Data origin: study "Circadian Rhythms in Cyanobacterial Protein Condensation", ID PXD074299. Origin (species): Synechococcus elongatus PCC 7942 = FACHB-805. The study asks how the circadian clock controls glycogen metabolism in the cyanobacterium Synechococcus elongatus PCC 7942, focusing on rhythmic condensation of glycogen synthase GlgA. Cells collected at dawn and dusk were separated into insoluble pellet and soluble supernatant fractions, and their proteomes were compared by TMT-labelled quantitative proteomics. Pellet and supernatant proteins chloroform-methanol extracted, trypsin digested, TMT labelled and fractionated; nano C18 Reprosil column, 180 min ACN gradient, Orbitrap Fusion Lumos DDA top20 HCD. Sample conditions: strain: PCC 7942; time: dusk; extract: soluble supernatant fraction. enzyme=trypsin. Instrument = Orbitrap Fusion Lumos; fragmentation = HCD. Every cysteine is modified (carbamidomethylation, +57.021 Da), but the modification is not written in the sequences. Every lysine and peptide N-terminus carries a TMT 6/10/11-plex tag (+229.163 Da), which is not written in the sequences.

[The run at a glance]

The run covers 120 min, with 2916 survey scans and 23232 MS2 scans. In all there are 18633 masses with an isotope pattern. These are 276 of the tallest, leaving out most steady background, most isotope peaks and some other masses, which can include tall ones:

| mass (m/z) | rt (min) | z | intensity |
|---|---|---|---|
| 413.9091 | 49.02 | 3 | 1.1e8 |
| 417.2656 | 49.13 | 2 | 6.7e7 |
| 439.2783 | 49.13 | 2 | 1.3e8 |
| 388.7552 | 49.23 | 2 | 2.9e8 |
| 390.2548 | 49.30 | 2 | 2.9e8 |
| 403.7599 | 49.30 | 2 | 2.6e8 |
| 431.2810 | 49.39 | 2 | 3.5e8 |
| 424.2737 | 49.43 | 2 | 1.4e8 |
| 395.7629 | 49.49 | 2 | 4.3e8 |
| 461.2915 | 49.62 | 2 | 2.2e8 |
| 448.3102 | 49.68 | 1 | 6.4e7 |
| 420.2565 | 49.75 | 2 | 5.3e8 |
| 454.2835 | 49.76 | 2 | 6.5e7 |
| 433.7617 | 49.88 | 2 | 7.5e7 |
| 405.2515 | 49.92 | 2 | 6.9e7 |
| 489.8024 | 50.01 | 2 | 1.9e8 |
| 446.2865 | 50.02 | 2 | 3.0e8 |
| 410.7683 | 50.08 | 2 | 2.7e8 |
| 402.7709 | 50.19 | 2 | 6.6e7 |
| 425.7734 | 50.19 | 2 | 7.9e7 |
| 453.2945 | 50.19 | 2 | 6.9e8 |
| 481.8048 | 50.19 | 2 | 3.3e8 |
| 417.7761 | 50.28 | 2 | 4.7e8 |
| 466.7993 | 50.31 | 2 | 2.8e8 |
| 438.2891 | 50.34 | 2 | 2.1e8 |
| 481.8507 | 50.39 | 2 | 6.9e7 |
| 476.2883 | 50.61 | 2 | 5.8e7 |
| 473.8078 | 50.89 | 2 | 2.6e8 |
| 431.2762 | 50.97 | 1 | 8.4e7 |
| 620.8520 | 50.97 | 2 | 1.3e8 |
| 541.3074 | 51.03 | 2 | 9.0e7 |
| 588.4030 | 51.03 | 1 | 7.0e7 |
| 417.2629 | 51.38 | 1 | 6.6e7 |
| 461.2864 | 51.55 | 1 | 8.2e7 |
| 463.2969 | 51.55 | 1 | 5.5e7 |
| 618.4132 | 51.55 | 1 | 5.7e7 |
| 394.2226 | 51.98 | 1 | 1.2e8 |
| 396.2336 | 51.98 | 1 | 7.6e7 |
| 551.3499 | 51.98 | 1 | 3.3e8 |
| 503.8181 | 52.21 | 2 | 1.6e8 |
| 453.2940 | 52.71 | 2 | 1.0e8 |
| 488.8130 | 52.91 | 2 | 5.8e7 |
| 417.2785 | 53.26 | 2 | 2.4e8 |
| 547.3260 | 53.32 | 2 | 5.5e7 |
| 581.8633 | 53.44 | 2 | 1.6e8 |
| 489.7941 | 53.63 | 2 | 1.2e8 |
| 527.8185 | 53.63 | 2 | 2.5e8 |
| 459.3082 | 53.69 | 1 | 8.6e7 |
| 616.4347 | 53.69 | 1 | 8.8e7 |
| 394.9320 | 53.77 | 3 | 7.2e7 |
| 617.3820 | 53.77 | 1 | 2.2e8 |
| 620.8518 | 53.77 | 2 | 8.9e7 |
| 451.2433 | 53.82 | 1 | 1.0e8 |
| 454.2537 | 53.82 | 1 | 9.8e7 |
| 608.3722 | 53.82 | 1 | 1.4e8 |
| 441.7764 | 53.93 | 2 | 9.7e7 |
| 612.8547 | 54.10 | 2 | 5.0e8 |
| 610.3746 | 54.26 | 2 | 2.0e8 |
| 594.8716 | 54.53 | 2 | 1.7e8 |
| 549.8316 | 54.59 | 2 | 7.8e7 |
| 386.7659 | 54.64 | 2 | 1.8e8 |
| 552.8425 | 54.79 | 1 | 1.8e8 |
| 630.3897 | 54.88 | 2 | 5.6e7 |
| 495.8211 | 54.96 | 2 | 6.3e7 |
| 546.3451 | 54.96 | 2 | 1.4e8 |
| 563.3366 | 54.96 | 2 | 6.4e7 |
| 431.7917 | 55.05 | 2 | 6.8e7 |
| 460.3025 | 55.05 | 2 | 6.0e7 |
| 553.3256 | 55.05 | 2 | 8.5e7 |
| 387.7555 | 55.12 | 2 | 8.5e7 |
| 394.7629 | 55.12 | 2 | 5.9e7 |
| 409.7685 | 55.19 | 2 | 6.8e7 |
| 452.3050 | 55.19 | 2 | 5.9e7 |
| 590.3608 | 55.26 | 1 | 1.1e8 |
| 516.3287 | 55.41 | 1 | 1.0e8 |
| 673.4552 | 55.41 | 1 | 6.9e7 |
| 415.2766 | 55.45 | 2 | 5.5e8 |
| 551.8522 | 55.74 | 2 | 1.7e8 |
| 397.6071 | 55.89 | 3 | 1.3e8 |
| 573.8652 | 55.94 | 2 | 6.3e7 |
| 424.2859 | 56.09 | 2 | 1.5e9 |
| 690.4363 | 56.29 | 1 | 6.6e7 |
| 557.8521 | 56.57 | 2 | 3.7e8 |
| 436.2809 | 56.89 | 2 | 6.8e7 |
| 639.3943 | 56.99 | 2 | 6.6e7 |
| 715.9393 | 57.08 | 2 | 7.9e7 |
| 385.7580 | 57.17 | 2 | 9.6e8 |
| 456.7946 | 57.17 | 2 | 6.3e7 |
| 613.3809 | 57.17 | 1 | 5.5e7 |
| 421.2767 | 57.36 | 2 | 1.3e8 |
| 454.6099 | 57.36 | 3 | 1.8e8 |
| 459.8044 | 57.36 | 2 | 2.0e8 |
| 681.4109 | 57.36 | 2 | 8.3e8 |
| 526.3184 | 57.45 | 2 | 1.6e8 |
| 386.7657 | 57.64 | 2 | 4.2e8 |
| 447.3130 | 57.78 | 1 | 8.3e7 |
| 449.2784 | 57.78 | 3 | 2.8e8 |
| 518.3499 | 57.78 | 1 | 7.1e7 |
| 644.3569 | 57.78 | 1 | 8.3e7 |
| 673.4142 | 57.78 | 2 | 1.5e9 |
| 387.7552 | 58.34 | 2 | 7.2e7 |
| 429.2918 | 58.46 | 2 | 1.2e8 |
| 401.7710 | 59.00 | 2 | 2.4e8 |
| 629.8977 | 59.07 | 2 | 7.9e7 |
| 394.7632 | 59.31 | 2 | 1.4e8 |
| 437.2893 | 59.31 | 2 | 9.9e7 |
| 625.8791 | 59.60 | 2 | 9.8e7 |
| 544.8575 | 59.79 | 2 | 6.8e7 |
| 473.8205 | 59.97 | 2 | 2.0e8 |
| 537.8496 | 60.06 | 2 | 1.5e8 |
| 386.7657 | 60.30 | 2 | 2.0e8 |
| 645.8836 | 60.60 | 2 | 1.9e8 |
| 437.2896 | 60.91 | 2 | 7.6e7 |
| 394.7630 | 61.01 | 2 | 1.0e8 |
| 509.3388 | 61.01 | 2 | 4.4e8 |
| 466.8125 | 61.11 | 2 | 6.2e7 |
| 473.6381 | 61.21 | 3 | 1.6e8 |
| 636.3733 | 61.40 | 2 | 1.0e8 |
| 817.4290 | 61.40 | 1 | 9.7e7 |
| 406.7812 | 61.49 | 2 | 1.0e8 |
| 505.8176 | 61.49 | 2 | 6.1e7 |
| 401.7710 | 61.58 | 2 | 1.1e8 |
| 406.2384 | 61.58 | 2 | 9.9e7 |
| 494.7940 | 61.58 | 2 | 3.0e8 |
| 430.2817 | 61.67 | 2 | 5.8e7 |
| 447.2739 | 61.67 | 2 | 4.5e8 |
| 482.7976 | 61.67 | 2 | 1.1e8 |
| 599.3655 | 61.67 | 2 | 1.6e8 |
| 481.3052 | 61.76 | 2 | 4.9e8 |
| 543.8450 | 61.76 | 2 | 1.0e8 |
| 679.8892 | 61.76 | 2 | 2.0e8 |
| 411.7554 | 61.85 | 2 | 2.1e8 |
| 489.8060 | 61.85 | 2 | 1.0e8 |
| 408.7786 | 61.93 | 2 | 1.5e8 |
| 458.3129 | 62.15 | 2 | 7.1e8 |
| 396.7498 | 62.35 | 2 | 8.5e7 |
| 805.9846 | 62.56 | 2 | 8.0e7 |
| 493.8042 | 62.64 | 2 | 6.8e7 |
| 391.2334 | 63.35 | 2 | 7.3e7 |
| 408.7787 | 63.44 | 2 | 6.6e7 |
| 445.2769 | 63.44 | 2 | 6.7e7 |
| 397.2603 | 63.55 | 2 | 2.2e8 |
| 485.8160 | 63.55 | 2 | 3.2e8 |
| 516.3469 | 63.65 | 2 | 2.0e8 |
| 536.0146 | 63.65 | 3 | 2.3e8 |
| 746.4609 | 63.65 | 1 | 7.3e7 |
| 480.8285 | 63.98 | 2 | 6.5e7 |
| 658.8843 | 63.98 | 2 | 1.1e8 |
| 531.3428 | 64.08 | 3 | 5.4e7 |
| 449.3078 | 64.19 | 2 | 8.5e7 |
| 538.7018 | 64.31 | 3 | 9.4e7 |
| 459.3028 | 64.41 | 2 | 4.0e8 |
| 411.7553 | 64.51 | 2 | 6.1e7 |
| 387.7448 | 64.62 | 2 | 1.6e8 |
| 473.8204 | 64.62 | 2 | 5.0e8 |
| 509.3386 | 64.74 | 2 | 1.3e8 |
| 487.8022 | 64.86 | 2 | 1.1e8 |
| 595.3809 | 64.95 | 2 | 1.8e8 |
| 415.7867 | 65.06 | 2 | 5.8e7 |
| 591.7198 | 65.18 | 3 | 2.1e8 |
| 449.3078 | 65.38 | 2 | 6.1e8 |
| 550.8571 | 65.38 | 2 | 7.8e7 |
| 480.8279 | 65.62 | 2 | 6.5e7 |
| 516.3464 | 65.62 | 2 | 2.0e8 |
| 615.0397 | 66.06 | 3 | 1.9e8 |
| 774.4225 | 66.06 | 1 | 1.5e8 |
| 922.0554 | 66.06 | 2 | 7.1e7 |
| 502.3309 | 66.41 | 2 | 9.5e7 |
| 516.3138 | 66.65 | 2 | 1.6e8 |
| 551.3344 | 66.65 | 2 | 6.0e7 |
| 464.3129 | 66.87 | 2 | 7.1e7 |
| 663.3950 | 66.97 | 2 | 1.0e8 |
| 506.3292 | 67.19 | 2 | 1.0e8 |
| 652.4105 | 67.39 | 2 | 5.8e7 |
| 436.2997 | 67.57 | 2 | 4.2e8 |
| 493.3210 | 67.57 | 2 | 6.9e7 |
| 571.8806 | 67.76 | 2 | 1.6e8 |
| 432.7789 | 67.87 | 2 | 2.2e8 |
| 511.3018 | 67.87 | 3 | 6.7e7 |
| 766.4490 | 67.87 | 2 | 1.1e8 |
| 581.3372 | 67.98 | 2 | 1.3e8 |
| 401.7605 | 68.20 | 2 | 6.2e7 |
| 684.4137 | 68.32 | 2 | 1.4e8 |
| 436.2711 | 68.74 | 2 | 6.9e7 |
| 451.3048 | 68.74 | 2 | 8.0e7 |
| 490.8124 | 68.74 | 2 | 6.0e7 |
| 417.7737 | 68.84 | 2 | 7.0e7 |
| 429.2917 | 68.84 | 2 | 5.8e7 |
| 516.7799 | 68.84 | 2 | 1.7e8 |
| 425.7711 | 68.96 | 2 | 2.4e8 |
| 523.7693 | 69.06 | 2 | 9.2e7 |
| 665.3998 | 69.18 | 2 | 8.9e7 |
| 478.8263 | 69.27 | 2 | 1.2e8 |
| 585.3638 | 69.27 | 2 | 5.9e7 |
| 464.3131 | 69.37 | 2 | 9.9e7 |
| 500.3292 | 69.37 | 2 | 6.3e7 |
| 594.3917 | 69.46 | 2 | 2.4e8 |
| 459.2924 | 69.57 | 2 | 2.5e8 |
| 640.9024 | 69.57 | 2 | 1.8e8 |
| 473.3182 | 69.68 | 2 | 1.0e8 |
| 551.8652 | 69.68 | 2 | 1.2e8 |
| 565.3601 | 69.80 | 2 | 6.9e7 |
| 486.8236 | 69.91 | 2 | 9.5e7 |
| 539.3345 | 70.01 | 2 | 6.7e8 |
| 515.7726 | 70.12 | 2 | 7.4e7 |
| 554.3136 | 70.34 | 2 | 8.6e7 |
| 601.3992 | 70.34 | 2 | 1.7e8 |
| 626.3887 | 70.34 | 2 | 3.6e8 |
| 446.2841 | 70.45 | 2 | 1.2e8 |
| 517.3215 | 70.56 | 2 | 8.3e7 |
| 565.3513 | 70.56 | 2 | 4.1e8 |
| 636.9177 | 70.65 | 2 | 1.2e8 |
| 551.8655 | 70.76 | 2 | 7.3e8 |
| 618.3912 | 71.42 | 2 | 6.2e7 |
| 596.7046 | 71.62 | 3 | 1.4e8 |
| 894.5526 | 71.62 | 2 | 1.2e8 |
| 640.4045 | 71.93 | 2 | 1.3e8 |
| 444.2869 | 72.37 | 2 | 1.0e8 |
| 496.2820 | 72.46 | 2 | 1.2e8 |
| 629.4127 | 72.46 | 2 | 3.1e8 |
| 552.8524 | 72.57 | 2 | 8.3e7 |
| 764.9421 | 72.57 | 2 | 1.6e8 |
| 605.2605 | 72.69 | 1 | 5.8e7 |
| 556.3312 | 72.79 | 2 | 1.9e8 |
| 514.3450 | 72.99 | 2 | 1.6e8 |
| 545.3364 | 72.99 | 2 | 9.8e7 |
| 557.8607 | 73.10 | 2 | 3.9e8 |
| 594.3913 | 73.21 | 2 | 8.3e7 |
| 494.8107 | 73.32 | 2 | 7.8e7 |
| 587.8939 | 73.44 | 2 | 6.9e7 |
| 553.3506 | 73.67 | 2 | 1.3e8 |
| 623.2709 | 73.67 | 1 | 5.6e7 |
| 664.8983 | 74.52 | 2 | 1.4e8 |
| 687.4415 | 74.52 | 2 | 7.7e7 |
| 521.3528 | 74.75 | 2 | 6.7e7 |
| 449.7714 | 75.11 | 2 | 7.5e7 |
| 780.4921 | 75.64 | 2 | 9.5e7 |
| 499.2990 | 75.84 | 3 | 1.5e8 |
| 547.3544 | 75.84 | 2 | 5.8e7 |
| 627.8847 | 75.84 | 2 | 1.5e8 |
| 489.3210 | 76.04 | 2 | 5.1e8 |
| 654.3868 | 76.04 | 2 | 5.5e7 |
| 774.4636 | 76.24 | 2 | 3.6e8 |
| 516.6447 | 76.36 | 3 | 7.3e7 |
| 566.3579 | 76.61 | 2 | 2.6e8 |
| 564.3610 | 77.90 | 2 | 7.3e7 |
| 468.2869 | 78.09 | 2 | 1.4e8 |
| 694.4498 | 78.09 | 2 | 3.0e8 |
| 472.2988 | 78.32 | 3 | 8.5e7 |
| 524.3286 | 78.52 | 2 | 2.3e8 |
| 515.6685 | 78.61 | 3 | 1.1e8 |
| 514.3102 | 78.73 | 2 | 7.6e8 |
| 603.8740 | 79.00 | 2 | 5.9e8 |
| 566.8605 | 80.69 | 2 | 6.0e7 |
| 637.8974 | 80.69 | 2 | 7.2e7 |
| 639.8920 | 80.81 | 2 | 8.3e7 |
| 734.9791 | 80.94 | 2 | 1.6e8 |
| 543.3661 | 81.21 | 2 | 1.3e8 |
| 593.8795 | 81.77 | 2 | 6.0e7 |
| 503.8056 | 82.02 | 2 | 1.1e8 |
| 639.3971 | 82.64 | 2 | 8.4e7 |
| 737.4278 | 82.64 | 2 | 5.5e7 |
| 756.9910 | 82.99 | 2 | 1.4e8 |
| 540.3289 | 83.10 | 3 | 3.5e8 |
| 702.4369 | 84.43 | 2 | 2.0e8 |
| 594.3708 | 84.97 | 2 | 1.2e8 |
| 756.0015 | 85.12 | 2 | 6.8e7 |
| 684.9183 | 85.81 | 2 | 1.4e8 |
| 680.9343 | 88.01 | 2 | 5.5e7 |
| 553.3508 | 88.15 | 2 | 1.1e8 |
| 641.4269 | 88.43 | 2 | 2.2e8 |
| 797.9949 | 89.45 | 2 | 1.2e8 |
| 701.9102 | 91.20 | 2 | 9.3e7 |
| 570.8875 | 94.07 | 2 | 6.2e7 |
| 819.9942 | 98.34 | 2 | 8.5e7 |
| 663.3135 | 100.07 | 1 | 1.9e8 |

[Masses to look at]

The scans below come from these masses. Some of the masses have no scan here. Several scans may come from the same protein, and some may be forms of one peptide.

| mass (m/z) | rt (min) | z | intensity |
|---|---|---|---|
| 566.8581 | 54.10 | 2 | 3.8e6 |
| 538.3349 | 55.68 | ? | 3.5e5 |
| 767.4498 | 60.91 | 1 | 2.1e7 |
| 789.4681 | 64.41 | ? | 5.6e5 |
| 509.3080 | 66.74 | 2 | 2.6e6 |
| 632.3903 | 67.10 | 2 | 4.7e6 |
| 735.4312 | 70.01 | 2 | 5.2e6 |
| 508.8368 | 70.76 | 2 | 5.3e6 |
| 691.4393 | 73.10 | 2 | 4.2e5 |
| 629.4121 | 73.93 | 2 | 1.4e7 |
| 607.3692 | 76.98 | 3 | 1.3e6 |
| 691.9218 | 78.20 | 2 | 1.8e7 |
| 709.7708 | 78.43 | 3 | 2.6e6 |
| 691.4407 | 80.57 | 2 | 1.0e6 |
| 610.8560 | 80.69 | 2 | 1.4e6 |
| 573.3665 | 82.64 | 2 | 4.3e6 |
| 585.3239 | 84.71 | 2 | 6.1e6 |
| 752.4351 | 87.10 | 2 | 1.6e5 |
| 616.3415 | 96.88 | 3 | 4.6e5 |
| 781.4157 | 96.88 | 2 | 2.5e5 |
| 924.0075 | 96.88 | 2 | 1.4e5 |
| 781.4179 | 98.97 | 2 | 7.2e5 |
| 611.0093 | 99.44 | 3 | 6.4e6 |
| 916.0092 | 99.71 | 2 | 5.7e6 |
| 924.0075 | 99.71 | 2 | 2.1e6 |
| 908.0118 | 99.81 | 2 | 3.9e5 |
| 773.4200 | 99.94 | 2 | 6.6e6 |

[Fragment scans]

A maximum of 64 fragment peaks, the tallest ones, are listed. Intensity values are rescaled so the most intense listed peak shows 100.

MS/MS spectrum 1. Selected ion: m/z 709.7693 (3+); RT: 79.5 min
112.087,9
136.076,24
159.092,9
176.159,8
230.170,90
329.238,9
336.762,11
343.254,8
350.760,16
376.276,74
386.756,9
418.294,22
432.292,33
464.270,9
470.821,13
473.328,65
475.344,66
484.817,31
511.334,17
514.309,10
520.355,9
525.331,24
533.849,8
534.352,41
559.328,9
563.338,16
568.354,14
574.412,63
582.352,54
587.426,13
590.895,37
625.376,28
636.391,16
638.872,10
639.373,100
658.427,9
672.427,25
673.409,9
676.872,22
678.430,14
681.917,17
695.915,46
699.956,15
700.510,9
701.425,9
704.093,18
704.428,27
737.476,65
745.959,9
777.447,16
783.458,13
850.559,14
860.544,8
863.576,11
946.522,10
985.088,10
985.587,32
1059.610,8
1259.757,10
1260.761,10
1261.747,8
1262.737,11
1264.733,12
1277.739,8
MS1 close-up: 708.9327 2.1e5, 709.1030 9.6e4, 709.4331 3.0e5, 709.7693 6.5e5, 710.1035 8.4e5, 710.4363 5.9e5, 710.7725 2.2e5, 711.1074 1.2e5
First choice: KLYWNNLYVVK 99%
From: Phycobiliprotein ApcE (apcE, P28035)
Fragment matches:
136.076 imm. Y
159.092 imm. W
230.170 tag ion
350.760 b2^2
376.276 y1
432.292 b3^2
475.344 y2
525.331 b4^2
574.412 y3
582.352 b5^2
587.426 b1
639.373 b6^2
695.915 b7^2
700.510 b2
704.093 precursor-17^3
704.428 precursor-17^3 iso1
737.476 y4
777.447 b8^2
850.559 y5
863.576 b3
1264.733 y8
1277.739 b6

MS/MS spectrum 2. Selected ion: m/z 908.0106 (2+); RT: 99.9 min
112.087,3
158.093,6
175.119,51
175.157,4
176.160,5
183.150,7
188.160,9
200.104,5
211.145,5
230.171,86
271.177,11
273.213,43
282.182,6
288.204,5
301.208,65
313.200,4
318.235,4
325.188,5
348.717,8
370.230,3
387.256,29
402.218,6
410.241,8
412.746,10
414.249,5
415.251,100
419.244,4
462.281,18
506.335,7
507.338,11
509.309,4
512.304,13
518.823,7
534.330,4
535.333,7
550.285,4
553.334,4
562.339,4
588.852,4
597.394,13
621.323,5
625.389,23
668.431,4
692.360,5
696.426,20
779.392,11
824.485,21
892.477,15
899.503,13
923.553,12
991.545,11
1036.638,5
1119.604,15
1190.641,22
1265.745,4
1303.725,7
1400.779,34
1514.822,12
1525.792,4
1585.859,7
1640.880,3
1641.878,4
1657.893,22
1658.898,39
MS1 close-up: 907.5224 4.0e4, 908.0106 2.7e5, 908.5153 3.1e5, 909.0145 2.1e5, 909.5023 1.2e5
First choice: ANPLAQVLSAAMMLR 99%
From: 3-isopropylmalate dehydrogenase (leuB, Q31N34)
Fragment matches:
112.087 imm. R-17
158.093 y1-17
175.119 y1
183.150 int. PL-28
200.104 int. AQ
211.145 int. PL
230.171 tag ion
271.177 y2-17
273.213 a1
282.182 int. PLA
288.204 y2
301.208 b1
325.188 int. NPL
387.256 a2
402.218 y3-17
410.241 int. PLAQ
415.251 b2
419.244 y3
509.309 int. PLAQV
512.304 b3
550.285 y4
597.394 a4
621.323 y5
625.389 b4
668.431 a5
692.360 y6
696.426 b5
779.392 y7
824.485 b6
892.477 y8
899.503 precursor-17^2
923.553 b7
991.545 y9
1036.638 b8
1119.604 y10
1190.641 y11
1265.745 b11
1303.725 y12
1400.779 y13
1514.822 y14

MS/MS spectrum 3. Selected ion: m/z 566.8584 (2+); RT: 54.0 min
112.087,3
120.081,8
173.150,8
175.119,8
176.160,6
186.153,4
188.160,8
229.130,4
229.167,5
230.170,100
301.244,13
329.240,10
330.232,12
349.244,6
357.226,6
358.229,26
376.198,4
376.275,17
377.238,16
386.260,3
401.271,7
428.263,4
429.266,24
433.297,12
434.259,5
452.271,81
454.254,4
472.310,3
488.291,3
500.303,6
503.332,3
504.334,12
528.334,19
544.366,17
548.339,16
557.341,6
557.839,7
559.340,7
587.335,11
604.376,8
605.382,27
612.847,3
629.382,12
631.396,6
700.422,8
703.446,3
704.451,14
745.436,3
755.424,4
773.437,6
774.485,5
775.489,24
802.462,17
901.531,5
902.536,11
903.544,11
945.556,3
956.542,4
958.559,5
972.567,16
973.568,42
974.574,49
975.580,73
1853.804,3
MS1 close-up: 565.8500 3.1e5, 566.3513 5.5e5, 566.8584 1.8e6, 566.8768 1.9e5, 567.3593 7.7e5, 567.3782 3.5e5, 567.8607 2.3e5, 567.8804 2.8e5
First choice: QAVTAGK 99%
From: Glutamyl-tRNA reductase (hemA, Q31QY3)
Fragment matches:
230.170 tag ion
330.232 a1
358.229 b1
376.275 y1
401.271 a2
429.266 b2
433.297 y2
504.334 y3
528.334 b3
605.382 y4
629.382 b4
700.422 b5
704.451 y5
775.489 y6

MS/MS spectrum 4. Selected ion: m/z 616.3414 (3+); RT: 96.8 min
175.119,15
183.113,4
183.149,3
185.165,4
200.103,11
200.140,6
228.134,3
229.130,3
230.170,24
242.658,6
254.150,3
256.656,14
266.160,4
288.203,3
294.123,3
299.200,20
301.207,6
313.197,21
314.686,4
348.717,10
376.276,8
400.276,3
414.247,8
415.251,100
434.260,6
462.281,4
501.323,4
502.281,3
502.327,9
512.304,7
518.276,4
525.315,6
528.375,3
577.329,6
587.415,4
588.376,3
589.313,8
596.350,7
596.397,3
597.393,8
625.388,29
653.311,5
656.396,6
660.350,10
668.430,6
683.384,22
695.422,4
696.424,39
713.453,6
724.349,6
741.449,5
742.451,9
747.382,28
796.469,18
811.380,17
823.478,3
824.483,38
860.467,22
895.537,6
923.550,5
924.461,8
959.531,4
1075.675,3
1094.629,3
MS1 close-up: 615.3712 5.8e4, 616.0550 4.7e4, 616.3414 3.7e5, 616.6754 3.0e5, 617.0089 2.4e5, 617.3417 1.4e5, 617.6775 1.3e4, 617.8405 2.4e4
Compared with scan 2, this peptide measures about 32.00 Da heavier. The peaks in common include that scan's b2, b3, b4, b5, b6, b7, y1 and y2. Moved by the same mass: scan 2's y5 to 653.311, y6 to 724.349, y7 to 811.380, y8 to 924.461.
First choice: ANPLAQVLSAAM(ox)M(ox)LR 99%
From: 3-isopropylmalate dehydrogenase (leuB, Q31N34)
Fragment matches:
175.119 y1
200.103 int. AQ
200.140 int. QV-28
228.134 int. QV
230.170 tag ion
288.203 y2
301.207 b1
415.251 b2
512.304 b3
518.276 y4-64
589.313 y5-64
597.393 a4
625.388 b4
653.311 y5
660.350 y6-64
668.430 a5
696.424 b5
724.349 y6
747.382 y7-64
811.380 y7
824.483 b6
860.467 y8-64
923.550 b7
924.461 y8
959.531 y9-64

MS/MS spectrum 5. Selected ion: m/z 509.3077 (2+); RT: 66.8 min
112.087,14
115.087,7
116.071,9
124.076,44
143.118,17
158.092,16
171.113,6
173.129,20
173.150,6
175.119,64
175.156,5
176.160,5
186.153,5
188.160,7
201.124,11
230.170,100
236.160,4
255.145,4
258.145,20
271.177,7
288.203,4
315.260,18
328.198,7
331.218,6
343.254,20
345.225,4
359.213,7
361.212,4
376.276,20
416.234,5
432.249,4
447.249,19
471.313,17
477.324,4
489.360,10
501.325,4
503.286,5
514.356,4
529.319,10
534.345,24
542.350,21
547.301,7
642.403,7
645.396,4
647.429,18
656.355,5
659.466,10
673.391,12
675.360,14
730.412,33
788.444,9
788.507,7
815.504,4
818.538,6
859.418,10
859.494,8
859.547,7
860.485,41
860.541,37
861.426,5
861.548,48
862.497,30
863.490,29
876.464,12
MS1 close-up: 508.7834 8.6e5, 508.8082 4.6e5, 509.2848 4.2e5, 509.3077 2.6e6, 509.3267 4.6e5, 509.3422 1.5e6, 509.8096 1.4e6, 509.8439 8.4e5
First choice: LQAMGIR 90%
From: TPR repeat-containing protein Synpcc7942_0270 (Synpcc7942_0270, P42460)
Fragment matches:
112.087 imm. R-17
158.092 y1-17
175.119 y1
230.170 tag ion
271.177 y2-17
288.203 y2
315.260 a1
328.198 y3-17
343.254 b1
345.225 y3
471.313 b2
514.356 a3
542.350 b3
547.301 y5
645.396 a4
673.391 b4
675.360 y6
730.412 b5

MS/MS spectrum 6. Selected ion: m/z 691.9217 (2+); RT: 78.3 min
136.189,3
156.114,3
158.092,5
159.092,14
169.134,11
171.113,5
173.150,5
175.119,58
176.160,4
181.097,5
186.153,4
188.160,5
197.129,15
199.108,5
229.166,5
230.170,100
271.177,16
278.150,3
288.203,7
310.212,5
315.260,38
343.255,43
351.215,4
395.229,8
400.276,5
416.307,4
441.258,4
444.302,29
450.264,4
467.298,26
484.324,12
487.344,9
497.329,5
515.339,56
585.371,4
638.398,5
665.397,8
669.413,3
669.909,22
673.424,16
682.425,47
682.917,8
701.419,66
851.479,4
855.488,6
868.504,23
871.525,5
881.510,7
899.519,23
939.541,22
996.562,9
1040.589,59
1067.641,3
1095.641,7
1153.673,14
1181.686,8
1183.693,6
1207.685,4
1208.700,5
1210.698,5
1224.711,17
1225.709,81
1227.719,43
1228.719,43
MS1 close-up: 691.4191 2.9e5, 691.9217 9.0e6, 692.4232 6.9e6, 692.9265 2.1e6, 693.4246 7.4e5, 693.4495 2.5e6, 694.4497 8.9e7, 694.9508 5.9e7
First choice: ITAWPTPVIR 99%
From: TPR repeat-containing protein Synpcc7942_0270 (Synpcc7942_0270, P42460)
Fragment matches:
158.092 y1-17
159.092 imm. W
169.134 int. PV-28
171.113 int. PT-28
175.119 y1
181.097 int. PT-18
197.129 int. PV
199.108 int. PT
230.170 tag ion
271.177 y2-17
288.203 y2
310.212 int. PVI
315.260 a1
343.255 b1
395.229 int. PTPV
416.307 a2
444.302 b2
467.298 y4-17
484.324 y4
487.344 a3
497.329 b3-18
515.339 b3
585.371 y5
665.397 y6-17
673.424 a4
682.425 y6
682.917 precursor-18^2
701.419 b4
851.479 y7-17
868.504 y7
871.525 a6
881.510 b6-18
899.519 b6
939.541 y8
1040.589 y9
1067.641 a8
1095.641 b8

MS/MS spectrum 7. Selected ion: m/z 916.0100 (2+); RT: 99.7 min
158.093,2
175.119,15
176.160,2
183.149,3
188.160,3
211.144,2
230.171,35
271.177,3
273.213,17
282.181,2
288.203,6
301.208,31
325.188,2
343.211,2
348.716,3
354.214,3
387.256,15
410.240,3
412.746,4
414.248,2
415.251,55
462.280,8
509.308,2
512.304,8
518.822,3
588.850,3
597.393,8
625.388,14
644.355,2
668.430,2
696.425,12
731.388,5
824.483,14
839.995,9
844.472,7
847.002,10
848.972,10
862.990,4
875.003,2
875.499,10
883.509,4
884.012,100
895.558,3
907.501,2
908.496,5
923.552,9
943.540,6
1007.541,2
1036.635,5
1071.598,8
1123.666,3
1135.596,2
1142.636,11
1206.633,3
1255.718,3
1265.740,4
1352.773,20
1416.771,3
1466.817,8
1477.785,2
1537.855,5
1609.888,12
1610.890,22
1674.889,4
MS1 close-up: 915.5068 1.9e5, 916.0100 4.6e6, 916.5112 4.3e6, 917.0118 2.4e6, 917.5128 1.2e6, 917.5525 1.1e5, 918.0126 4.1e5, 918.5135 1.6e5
Relative to scan 4, this peptide measures about 16.00 Da lighter. Recurring here: scan 4's b2, b3, b4, b5, b6, b7, y1 and y2.
First choice: ANPLAQVLSAAM(ox)MLR 60% or ANPLAQVLSAAMM(ox)LR 40%
The doubt is over which residue is modified.
From: 3-isopropylmalate dehydrogenase (leuB, Q31N34)
Fragment matches for the leading candidate:
158.093 y1-17
175.119 y1
230.171 tag ion
271.177 y2-17
273.213 a1
282.181 int. PLA
288.203 y2
301.208 b1
325.188 int. NPL
387.256 a2
410.240 int. PLAQ
415.251 b2
509.308 int. PLAQV
512.304 b3
597.393 a4
625.388 b4
644.355 y6-64
668.430 a5
696.425 b5
731.388 y7-64
824.483 b6
844.472 y8-64
884.012 precursor-64^2
895.558 a7
907.501 precursor-17^2
923.552 b7
943.540 y9-64
1007.541 y9
1036.635 b8
1071.598 y10-64
1123.666 b9
1135.596 y10
1142.636 y11-64
1206.633 y11
1255.718 y12-64
1265.740 b11
1352.773 y13-64
1416.771 y13
1466.817 y14-64

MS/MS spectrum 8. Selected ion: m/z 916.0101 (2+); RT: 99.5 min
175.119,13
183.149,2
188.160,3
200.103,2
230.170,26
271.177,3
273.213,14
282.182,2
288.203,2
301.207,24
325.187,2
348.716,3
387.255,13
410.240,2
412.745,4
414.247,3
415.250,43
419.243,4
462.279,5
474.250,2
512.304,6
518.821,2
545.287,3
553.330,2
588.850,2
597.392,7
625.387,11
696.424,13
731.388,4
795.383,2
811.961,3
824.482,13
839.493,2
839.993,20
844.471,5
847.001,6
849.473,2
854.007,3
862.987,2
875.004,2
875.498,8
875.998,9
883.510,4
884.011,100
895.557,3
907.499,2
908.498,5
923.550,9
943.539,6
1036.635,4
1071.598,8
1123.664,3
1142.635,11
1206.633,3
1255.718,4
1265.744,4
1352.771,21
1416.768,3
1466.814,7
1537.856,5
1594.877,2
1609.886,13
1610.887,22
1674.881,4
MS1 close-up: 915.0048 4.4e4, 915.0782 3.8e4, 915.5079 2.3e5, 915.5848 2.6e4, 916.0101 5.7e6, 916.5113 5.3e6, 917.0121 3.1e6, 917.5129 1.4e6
Against scan 4, the neutral mass is about 16.00 Da lighter. The peaks in common include scan 4's b2, b3, b4, b5, b6, b7, y1 and y2. Shifted by that mass: that scan's y7 to 795.383.
First choice: ANPLAQVLSAAM(ox)MLR 95%
From: 3-isopropylmalate dehydrogenase (leuB, Q31N34)
Fragment matches:
175.119 y1
230.170 tag ion
271.177 y2-17
273.213 a1
282.182 int. PLA
288.203 y2
301.207 b1
325.187 int. NPL
387.255 a2
410.240 int. PLAQ
415.250 b2
419.243 y3
512.304 b3
597.392 a4
625.387 b4
696.424 b5
731.388 y7-64
795.383 y7
824.482 b6
844.471 y8-64
884.011 precursor-64^2
895.557 a7
907.499 precursor-17^2
923.550 b7
943.539 y9-64
1036.635 b8
1071.598 y10-64
1123.664 b9
1142.635 y11-64
1206.633 y11
1255.718 y12-64
1265.744 b11
1352.771 y13-64
1416.768 y13
1466.814 y14-64

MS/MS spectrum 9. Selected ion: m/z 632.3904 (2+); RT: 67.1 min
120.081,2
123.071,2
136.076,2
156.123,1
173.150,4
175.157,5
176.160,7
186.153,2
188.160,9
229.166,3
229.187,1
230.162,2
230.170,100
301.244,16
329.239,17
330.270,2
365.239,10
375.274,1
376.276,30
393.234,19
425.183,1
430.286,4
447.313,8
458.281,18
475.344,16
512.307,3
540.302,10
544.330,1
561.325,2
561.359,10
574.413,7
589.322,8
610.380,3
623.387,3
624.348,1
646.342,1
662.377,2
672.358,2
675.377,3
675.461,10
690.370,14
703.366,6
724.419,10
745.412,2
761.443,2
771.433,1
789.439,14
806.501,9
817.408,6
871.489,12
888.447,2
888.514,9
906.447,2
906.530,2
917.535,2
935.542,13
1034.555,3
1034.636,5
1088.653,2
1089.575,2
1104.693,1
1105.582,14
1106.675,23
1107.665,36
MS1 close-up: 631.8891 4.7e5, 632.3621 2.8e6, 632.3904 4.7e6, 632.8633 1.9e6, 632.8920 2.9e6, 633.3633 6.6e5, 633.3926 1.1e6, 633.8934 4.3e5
First choice: VEMTVVK 99%
From: Pyruvate kinase (Synpcc7942_0098, Q31S39)
Fragment matches:
230.170 tag ion
301.244 a1
329.239 b1
376.276 y1
430.286 a2
458.281 b2
475.344 y2
561.325 a3
574.413 y3
589.322 b3
623.387 precursor-18^2
662.377 a4
672.358 b4-18
675.461 y4
690.370 b4
761.443 a5
771.433 b5-18
789.439 b5
806.501 y5
888.514 b6
917.535 y6-18
935.542 y6

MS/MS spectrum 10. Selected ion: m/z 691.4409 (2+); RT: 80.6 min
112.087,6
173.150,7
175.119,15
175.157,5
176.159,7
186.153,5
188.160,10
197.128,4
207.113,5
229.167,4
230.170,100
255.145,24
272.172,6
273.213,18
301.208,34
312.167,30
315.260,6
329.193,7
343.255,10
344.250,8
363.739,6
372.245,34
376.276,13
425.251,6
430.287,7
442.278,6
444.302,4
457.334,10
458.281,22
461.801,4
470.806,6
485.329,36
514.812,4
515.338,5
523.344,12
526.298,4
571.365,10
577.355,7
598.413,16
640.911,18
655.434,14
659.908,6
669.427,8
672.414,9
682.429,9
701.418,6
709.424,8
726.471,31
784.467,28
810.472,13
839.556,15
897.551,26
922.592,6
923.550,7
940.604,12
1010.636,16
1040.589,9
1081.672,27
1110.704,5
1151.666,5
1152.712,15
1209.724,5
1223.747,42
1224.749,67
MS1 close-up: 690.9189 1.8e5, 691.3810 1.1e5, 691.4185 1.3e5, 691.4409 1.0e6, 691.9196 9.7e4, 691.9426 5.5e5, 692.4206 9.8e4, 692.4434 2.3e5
First choice: AALIGAITLGPR 99%
From: Ammonium transporter (Synpcc7942_0442, Q31R45)
Fragment matches:
112.087 imm. R-17
175.119 y1
230.170 tag ion
255.145 y2-17
272.172 y2
273.213 a1
301.208 b1
312.167 y3-17
329.193 y3
344.250 a2
372.245 b2
425.251 y4-17
442.278 y4
457.334 a3
485.329 b3
526.298 y5-17
598.413 b4
655.434 b5
682.429 precursor-18^2
726.471 b6
784.467 y8
839.556 b7
897.551 y9
922.592 b8-18
940.604 b8
1010.636 y10
1081.672 y11
1110.704 b10

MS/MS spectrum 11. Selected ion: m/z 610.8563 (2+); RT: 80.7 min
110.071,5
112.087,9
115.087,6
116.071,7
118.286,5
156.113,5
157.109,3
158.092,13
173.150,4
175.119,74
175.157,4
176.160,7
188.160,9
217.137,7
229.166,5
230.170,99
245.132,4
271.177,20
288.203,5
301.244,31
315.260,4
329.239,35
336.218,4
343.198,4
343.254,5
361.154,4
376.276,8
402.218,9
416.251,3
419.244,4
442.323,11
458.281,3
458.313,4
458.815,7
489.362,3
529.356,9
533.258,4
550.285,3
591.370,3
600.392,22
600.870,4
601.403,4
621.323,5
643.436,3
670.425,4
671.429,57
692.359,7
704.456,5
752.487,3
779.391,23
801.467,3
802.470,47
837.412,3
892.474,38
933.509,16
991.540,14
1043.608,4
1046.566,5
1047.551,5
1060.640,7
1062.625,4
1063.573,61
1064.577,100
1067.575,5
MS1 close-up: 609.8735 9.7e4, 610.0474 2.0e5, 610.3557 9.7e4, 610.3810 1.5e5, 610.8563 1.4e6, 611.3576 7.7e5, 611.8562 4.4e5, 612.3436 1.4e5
Against scan 2, the neutral mass is about 594.31 Da lighter. Recurring here: scan 2's y1, y2, y3, y4, y5, y6, y7 and y8. Shifted by that mass: scan 2's b7 to 329.239 (b1 here), b8 to 442.323 (b2 here), b11 to 671.429 (b5 here).
First choice: VLSAAMMLR 99%
From: 3-isopropylmalate dehydrogenase (leuB, Q31N34)
Fragment matches:
112.087 imm. R-17
157.109 y1-18
158.092 y1-17
175.119 y1
217.137 int. ML-28
230.170 tag ion
245.132 int. ML
271.177 y2-17
288.203 y2
301.244 a1
329.239 b1
343.198 int. LSAA
361.154 int. SAAM
402.218 y3-17
419.244 y3
442.323 b2
529.356 b3
533.258 y4-17
550.285 y4
600.392 b4
601.403 b4 iso1
621.323 y5
643.436 a5
671.429 b5
692.359 y6
779.391 y7
802.470 b6
892.474 y8
933.509 b7

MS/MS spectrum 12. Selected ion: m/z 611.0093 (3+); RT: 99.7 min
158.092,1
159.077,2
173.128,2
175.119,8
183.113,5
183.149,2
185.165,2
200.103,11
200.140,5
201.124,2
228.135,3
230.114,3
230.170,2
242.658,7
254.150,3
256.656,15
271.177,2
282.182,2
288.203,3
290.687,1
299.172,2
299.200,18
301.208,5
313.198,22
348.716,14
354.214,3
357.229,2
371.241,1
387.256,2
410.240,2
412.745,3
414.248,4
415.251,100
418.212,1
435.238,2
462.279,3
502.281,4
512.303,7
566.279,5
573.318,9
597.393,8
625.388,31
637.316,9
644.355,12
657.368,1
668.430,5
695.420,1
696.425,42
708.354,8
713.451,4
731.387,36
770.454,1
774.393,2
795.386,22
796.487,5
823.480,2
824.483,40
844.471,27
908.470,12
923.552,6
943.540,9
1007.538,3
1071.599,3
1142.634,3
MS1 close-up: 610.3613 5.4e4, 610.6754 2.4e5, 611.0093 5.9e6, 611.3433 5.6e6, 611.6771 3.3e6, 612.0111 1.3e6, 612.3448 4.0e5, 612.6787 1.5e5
The same neutral mass as scan 8, in a different charge state and at about the same time. A modification may sit on another residue here, which would move the fragments between the two sites. Shared peaks include scan 8's b3, b4, b5, b6, b7, y1, y2 and y7.
First choice: ANPLAQVLSAAMM(ox)LR 98%
From: 3-isopropylmalate dehydrogenase (leuB, Q31N34)
Fragment matches:
158.092 y1-17
159.077 int. SA
173.128 int. LS-28
175.119 y1
183.113 int. LS-18
200.103 int. AQ
200.140 int. QV-28
201.124 int. LS
228.135 int. QV
230.114 int. SAA
230.170 tag ion
271.177 y2-17
282.182 int. PLA
288.203 y2
299.172 int. AQV
301.208 b1
371.241 y3-64
387.256 a2
410.240 int. PLAQ
415.251 b2
418.212 y3-17
435.238 y3
502.281 y4-64
512.303 b3
566.279 y4
573.318 y5-64
597.393 a4
625.388 b4
637.316 y5
644.355 y6-64
668.430 a5
696.425 b5
708.354 y6
731.387 y7-64
795.386 y7
796.487 a6
824.483 b6
844.471 y8-64
908.470 y8
923.552 b7
943.540 y9-64
1007.538 y9
1071.599 y10-64
1142.634 y11-64

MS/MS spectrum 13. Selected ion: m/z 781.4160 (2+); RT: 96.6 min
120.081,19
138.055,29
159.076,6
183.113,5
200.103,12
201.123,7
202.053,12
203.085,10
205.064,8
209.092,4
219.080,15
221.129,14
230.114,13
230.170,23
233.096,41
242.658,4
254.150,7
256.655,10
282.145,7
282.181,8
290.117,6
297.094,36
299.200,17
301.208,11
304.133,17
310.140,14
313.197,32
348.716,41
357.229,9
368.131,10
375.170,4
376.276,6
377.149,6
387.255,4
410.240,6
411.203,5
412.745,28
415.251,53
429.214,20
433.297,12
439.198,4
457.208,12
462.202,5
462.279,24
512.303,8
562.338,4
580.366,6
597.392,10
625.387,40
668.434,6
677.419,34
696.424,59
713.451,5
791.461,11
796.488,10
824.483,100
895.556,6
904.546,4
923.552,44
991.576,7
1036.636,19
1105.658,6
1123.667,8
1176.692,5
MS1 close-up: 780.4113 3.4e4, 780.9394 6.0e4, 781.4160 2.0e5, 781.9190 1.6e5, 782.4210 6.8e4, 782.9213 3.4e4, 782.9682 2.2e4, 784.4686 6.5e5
Relative to scan 8, this peptide measures about 269.19 Da lighter. The peaks in common include scan 8's b2, b3, b4, b5, b6, b7, b8 and b9.
First choice: ANPLAQVLSAAM(ox)M 95%
From: 3-isopropylmalate dehydrogenase (leuB, Q31N34)
Fragment matches:
230.114 int. SAA
230.170 tag ion
233.096 y2-64
282.181 int. PLA
290.117 int. AAM(ox)
297.094 y2
301.208 b1
304.133 y3-64
368.131 y3
375.170 y4-64
377.149 int. SAAM(ox)
387.255 a2
410.240 int. PLAQ
415.251 b2
462.202 y5-64
512.303 b3
597.392 a4
625.387 b4
668.434 a5
696.424 b5
796.488 a6
824.483 b6
895.556 a7
923.552 b7
1036.636 b8
1105.658 b9-18
1123.667 b9
1176.692 b10-18

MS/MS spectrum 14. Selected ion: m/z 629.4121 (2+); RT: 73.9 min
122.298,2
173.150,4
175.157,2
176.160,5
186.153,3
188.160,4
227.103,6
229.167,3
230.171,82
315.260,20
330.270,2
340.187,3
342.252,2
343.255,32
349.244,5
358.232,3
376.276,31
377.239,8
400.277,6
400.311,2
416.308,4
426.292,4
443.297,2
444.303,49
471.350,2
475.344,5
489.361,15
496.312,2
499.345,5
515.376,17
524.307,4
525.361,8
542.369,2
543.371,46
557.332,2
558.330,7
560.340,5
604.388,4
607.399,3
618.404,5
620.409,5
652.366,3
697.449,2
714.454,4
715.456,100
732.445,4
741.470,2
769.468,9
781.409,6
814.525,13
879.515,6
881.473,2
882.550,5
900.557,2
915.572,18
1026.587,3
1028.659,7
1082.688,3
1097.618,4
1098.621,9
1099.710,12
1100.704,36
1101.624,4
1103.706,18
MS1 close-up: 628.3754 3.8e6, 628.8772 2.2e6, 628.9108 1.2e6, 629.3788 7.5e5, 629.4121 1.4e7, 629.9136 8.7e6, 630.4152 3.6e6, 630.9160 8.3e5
First choice: LTVPEIK 99%
From: Phycobiliprotein ApcE (apcE, P28035)
Fragment matches:
227.103 int. PE
230.171 tag ion
315.260 a1
340.187 int. PEI
343.255 b1
358.232 y4^2
376.276 y1
416.308 a2
426.292 b2-18
444.303 b2
471.350 y2-18
489.361 y2
515.376 a3
525.361 b3-18
543.371 b3
618.404 y3
620.409 precursor-18^2
697.449 y4-18
715.456 y4
741.470 a5
769.468 b5
814.525 y5
882.550 b6
915.572 y6

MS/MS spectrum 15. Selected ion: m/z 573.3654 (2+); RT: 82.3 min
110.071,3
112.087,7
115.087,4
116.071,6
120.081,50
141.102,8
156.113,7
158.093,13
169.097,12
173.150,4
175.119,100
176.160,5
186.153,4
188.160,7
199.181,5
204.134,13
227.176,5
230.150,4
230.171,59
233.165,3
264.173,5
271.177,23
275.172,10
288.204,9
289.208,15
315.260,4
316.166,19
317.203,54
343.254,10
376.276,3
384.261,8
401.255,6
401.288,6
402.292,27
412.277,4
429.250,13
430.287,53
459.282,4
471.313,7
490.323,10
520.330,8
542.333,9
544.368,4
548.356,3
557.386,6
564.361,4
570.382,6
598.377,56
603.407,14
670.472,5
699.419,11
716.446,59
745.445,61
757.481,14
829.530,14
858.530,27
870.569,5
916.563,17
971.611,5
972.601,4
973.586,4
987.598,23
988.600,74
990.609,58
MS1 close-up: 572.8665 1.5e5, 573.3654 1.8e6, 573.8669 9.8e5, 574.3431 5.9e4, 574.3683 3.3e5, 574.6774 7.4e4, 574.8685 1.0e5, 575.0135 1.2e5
First choice: SIPAFLLR 99%
From: Light dependent period A (ldpA, Q8GLI4)
Fragment matches:
112.087 imm. R-17
120.081 imm. F
141.102 int. PA-28
158.093 y1-17
169.097 int. PA
175.119 y1
199.181 int. LL-28
227.176 int. LL
230.171 tag ion
271.177 y2-17
288.204 y2
289.208 a1
316.166 int. PAF
317.203 b1
384.261 y3-17
401.288 y3
402.292 a2
412.277 b2-18
429.250 int. IPAF
430.287 b2
542.333 int. PAFLL
548.356 y4
564.361 precursor-18^2
570.382 a4
598.377 b4
699.419 y6-17
716.446 y6
745.445 b5
829.530 y7
858.530 b6
971.611 b7
972.601 b7 iso1

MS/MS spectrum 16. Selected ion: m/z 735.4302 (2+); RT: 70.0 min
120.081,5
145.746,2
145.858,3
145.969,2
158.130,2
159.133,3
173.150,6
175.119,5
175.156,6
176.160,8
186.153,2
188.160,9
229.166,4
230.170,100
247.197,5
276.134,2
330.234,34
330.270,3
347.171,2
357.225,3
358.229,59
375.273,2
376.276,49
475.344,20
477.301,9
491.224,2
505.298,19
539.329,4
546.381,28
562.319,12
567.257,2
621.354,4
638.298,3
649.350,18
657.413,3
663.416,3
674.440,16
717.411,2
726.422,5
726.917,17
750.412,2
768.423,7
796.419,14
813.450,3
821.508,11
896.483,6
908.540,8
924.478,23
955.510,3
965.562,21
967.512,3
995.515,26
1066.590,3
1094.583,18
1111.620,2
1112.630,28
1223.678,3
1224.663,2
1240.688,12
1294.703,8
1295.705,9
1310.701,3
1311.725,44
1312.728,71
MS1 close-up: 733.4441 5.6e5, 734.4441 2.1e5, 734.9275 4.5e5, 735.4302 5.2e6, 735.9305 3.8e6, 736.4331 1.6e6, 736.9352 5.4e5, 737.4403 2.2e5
First choice: QFGSFQAVK 99%
From: Sulfate/thiosulfate import ATP-binding protein CysA (cysA, P14788)
Fragment matches:
120.081 imm. F
230.170 tag ion
276.134 int. FQ
330.234 a1
347.171 int. FQA
358.229 b1
376.276 y1
475.344 y2
477.301 a2
505.298 b2
546.381 y3
562.319 b3
621.354 a4
649.350 b4
657.413 y4-17
674.440 y4
726.422 precursor-18^2
726.917 precursor-17^2
768.423 a5
796.419 b5
821.508 y5
896.483 a6
908.540 y6
924.478 b6
965.562 y7
967.512 a7
995.515 b7
1066.590 a8
1094.583 b8
1112.630 y8

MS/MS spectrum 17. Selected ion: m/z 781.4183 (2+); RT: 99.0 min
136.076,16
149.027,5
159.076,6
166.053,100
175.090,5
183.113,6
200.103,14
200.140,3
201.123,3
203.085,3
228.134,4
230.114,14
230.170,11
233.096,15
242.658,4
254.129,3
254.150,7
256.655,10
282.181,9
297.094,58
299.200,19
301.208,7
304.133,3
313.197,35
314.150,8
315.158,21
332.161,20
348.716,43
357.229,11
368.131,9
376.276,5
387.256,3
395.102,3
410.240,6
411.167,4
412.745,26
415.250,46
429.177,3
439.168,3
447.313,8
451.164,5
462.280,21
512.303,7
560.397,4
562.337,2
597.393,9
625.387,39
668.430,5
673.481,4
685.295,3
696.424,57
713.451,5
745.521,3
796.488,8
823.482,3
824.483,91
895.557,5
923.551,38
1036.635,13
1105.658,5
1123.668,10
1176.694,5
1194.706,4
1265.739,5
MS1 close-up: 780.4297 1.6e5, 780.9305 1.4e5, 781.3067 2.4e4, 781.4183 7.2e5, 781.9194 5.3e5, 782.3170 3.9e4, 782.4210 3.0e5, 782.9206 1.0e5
Same precursor as scan 13, but 2 min later. A modification may sit on another residue here, which would move the fragments between the two sites. The peaks in common include scan 13's b4, b5, b6, b7, b8, b9, y2 and y3.
First choice: ANPLAQVLSAAMM(ox) 80% or ANPLAQVLSAAM(ox)M 20%
The doubt is over which residue is modified.
From: 3-isopropylmalate dehydrogenase (leuB, Q31N34)
Fragment matches for the leading candidate:
159.076 int. SA
166.053 y1
175.090 int. AM-28
183.113 int. LS-18
200.103 int. AQ
200.140 int. QV-28
201.123 int. LS
203.085 int. AM
228.134 int. QV
230.114 int. SAA
230.170 tag ion
233.096 y2-64
282.181 int. PLA
297.094 y2
301.208 b1
304.133 y3-64
368.131 y3
387.256 a2
410.240 int. PLAQ
415.250 b2
439.168 y4
512.303 b3
597.393 a4
625.387 b4
668.430 a5
696.424 b5
796.488 a6
824.483 b6
895.557 a7
923.551 b7
1036.635 b8
1105.658 b9-18
1123.668 b9
1176.694 b10-18
1194.706 b10
1265.739 b11

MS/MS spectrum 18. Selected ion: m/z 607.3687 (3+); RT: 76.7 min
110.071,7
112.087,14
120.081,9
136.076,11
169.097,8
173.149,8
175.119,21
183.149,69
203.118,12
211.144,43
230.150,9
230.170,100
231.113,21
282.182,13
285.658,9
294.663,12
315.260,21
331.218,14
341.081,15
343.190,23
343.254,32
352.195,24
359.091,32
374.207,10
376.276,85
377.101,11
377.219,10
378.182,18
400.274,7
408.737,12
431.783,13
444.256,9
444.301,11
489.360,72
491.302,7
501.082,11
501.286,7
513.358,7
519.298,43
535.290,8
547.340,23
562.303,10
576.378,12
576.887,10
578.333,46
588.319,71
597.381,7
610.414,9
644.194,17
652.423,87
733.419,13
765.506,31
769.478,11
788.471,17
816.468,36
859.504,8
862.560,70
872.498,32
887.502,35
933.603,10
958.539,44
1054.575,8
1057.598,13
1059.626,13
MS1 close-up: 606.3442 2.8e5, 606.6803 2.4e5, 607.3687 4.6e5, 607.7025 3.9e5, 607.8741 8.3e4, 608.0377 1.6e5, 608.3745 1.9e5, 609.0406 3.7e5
First choice: TSTSPIAAPLYLK 99%
From: Probable septum site-determining protein MinC (minC, Q31LN8)
Fragment matches:
136.076 imm. Y
169.097 int. AP
183.149 int. PI-28
211.144 int. PI
230.170 tag ion
282.182 int. PIA
331.218 b1
374.207 int. PLY
376.276 y1
431.783 y5^2
489.360 y2
491.302 a3
501.286 b3-18
519.298 b3
588.319 b4-18
652.423 y3
765.506 y4
788.471 a6
816.468 b6
859.504 a7
862.560 y5
887.502 b7
933.603 y6
958.539 b8

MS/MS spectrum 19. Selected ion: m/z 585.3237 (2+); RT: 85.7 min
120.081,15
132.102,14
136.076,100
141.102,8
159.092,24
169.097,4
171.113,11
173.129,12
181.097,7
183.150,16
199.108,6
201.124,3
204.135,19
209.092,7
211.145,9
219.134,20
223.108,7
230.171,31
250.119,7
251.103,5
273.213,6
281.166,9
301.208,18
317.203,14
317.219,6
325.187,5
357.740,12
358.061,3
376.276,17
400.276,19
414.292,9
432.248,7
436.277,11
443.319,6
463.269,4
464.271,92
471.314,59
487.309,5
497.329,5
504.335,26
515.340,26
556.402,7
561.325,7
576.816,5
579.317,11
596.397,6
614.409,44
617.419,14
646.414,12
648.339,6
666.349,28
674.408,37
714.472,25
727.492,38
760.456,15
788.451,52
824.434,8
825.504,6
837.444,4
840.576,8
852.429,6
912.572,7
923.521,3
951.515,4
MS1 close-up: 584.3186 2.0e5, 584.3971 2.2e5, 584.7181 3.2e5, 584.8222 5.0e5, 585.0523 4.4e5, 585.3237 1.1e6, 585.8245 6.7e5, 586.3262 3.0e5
First choice: SFPLNYSI 95%
From: Sulfate/thiosulfate import ATP-binding protein CysA (cysA, P14788)
Fragment matches:
120.081 imm. F
132.102 y1
136.076 imm. Y
201.124 y2-18
219.134 y2
230.171 tag ion
317.203 b1
325.187 int. PLN
436.277 a2
464.271 b2
561.325 b3
576.816 precursor-17^2
646.414 a4
674.408 b4
760.456 a5
788.451 b5
923.521 a6
951.515 b6

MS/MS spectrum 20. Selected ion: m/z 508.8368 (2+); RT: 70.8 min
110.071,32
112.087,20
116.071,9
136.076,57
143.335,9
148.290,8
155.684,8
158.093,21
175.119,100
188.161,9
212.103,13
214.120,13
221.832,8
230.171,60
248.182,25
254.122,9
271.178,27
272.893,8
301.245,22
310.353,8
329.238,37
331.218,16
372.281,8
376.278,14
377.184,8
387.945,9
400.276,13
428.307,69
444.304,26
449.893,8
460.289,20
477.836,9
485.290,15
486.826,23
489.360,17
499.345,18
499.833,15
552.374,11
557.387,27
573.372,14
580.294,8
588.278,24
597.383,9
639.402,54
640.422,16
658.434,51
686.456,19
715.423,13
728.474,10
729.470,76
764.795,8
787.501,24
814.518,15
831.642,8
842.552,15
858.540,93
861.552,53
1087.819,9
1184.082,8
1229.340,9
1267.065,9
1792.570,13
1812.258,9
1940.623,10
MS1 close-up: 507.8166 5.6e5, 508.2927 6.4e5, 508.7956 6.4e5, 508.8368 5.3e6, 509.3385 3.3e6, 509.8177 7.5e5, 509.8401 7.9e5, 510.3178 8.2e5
First choice: TLLTAIR 99%
From: Diguanylate cyclase (GGDEF domain) (Synpcc7942_1298, Q31NP1)
Fragment matches:
112.087 imm. R-17
158.093 y1-17
175.119 y1
230.171 tag ion
271.178 y2-17
331.218 b1
444.304 b2
460.289 y4
499.833 precursor-18^2
557.387 b3
573.372 y5
640.422 b4-18
658.434 b4
686.456 y6
729.470 b5
842.552 b6

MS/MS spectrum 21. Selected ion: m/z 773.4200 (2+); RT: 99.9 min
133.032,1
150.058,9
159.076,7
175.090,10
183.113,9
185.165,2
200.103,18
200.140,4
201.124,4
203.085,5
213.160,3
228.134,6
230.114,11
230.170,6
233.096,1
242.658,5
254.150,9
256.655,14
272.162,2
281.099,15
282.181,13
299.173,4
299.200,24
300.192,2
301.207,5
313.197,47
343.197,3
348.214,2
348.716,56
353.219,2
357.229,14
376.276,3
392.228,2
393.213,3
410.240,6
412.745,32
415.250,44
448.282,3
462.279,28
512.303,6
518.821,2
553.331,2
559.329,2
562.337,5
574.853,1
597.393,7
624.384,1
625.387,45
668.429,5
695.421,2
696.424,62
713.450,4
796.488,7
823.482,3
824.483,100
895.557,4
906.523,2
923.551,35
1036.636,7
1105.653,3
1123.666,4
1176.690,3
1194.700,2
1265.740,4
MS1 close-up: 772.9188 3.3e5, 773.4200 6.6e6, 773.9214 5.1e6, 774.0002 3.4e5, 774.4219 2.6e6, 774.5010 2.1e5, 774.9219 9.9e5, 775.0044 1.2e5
Relative to scan 13, the neutral mass is about 15.99 Da lighter. The peaks in common include scan 13's b2, b3, b4, b5, b6, b7, b8 and b9. Moved by the same mass: that scan's y2 to 281.099.
First choice: ANPLAQVLSAAMM 99%
From: 3-isopropylmalate dehydrogenase (leuB, Q31N34)
Fragment matches:
150.058 y1
159.076 int. SA
175.090 int. AM-28
183.113 int. LS-18
185.165 int. VL-28
200.103 int. AQ
200.140 int. QV-28
201.124 int. LS
203.085 int. AM
213.160 int. VL
228.134 int. QV
230.114 int. SAA
230.170 tag ion
254.150 int. LSA-18
272.162 int. LSA
281.099 y2
282.181 int. PLA
299.173 int. AQV
300.192 int. VLS
301.207 b1
343.197 int. LSAA
410.240 int. PLAQ
415.250 b2
512.303 b3
597.393 a4
625.387 b4
668.429 a5
696.424 b5
796.488 a6
824.483 b6
895.557 a7
906.523 b7-17
923.551 b7
1036.636 b8
1105.653 b9-18
1123.666 b9
1176.690 b10-18
1194.700 b10
1265.740 b11

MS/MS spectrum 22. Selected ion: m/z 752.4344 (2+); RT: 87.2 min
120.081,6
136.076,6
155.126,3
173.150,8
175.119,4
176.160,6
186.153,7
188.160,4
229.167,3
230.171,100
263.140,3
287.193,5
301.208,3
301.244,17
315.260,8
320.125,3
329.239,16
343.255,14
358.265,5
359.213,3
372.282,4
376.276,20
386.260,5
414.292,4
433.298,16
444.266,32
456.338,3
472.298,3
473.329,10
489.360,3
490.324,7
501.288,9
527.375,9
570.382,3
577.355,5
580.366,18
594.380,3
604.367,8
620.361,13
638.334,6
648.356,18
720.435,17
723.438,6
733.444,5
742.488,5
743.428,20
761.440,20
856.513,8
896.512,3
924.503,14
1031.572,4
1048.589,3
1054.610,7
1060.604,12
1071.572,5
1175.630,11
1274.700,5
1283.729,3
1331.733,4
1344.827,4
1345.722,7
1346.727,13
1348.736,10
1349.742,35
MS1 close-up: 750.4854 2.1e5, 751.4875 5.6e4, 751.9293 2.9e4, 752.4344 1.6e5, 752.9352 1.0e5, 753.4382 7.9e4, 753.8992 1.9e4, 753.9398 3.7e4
First choice: VDGFLYFGK 99%
From: Ammonium transporter (Synpcc7942_0442, Q31R45)
Fragment matches:
120.081 imm. F
136.076 imm. Y
230.171 tag ion
301.244 a1
320.125 int. DGF
329.239 b1
358.265 y1-18
376.276 y1
433.298 y2
444.266 b2
501.288 b3
580.366 y3
620.361 a4
648.356 b4
733.444 a5
743.428 y4
761.440 b5
856.513 y5
896.512 a6
924.503 b6
1060.604 y7
1071.572 b7
1175.630 y8

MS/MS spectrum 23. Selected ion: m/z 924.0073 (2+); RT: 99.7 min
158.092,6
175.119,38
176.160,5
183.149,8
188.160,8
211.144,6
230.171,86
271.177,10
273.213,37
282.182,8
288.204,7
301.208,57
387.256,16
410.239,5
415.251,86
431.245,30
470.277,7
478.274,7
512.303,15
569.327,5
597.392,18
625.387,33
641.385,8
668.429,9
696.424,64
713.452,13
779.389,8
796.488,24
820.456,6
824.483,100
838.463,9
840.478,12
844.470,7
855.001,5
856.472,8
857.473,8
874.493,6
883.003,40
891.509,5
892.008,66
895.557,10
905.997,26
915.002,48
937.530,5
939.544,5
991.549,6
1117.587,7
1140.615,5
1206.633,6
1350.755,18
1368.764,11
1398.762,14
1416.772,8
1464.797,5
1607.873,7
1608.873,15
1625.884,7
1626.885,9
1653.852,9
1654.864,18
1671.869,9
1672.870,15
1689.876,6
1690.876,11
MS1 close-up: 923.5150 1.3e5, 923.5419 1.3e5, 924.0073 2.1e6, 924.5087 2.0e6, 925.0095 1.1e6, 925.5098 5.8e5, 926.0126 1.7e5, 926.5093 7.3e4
First choice: not identified

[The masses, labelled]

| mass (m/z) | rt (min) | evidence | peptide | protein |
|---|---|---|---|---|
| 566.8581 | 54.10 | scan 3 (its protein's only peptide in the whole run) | QAVTAGK | hemA (rests on one peptide) |
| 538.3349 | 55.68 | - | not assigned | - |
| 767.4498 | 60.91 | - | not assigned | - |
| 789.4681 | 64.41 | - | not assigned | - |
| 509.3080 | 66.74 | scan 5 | LQAMGIR | Synpcc7942_0270 |
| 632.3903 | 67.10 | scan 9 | VEMTVVK | Pyruvate kinase (Q31S39) |
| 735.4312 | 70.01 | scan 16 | QFGSFQAVK | cysA |
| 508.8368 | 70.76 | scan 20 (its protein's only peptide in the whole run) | TLLTAIR | Diguanylate cyclase (GGDEF domain) (Q31NP1) (rests on one peptide) |
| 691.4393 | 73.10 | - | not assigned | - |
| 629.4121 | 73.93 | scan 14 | LTVPEIK | apcE |
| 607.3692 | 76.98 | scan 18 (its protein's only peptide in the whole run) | TSTSPIAAPLYLK | minC (rests on one peptide) |
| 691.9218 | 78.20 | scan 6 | ITAWPTPVIR | Synpcc7942_0270 |
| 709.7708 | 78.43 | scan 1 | KLYWNNLYVVK | apcE |
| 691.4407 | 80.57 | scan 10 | AALIGAITLGPR | Ammonium transporter (Q31R45) |
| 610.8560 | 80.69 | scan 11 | VLSAAMMLR | leuB |
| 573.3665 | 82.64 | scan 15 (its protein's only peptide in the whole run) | SIPAFLLR | ldpA (rests on one peptide) |
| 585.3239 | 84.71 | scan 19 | SFPLNYSI | cysA |
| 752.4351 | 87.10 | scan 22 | VDGFLYFGK | Ammonium transporter (Q31R45) |
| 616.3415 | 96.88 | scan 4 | ANPLAQVLSAAM(ox)M(ox)LR | leuB |
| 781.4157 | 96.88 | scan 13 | ANPLAQVLSAAM(ox)M | leuB |
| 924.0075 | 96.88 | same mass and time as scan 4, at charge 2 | ANPLAQVLSAAM(ox)M(ox)LR | leuB |
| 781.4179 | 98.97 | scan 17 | ANPLAQVLSAAMM(ox) (site uncertain) | leuB |
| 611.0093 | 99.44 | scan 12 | ANPLAQVLSAAMM(ox)LR | leuB |
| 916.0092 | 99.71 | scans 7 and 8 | ANPLAQVLSAAM(ox)MLR | leuB |
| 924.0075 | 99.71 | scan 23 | not assigned | - |
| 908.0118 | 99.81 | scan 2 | ANPLAQVLSAAMMLR | leuB |
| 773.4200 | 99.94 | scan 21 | ANPLAQVLSAAMM | leuB |

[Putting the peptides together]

- Scans 1 and 14: 2 peptides of Phycobiliprotein ApcE (apcE, P28035). These scans cover residues 567-573 and 596-606 of its 705 residues.
- Scans 2, 4, 7, 8, 11, 12, 13, 17 and 21: 3 peptides of 3-isopropylmalate dehydrogenase (leuB, Q31N34). These scans cover residues 295-309 of its 365 residues.
- Scans 5 and 6: 2 peptides of TPR repeat-containing protein Synpcc7942_0270 (Synpcc7942_0270, P42460). These scans cover residues 166-175 and 396-402 of its 403 residues.
- Scans 10 and 22: 2 peptides of Ammonium transporter (Synpcc7942_0442, Q31R45). These scans cover residues 142-150 and 253-264 of its 497 residues.
- Scans 16 and 19: 2 peptides of Sulfate/thiosulfate import ATP-binding protein CysA (cysA, P14788). These scans cover residues 17-25 and 337-344 of its 344 residues.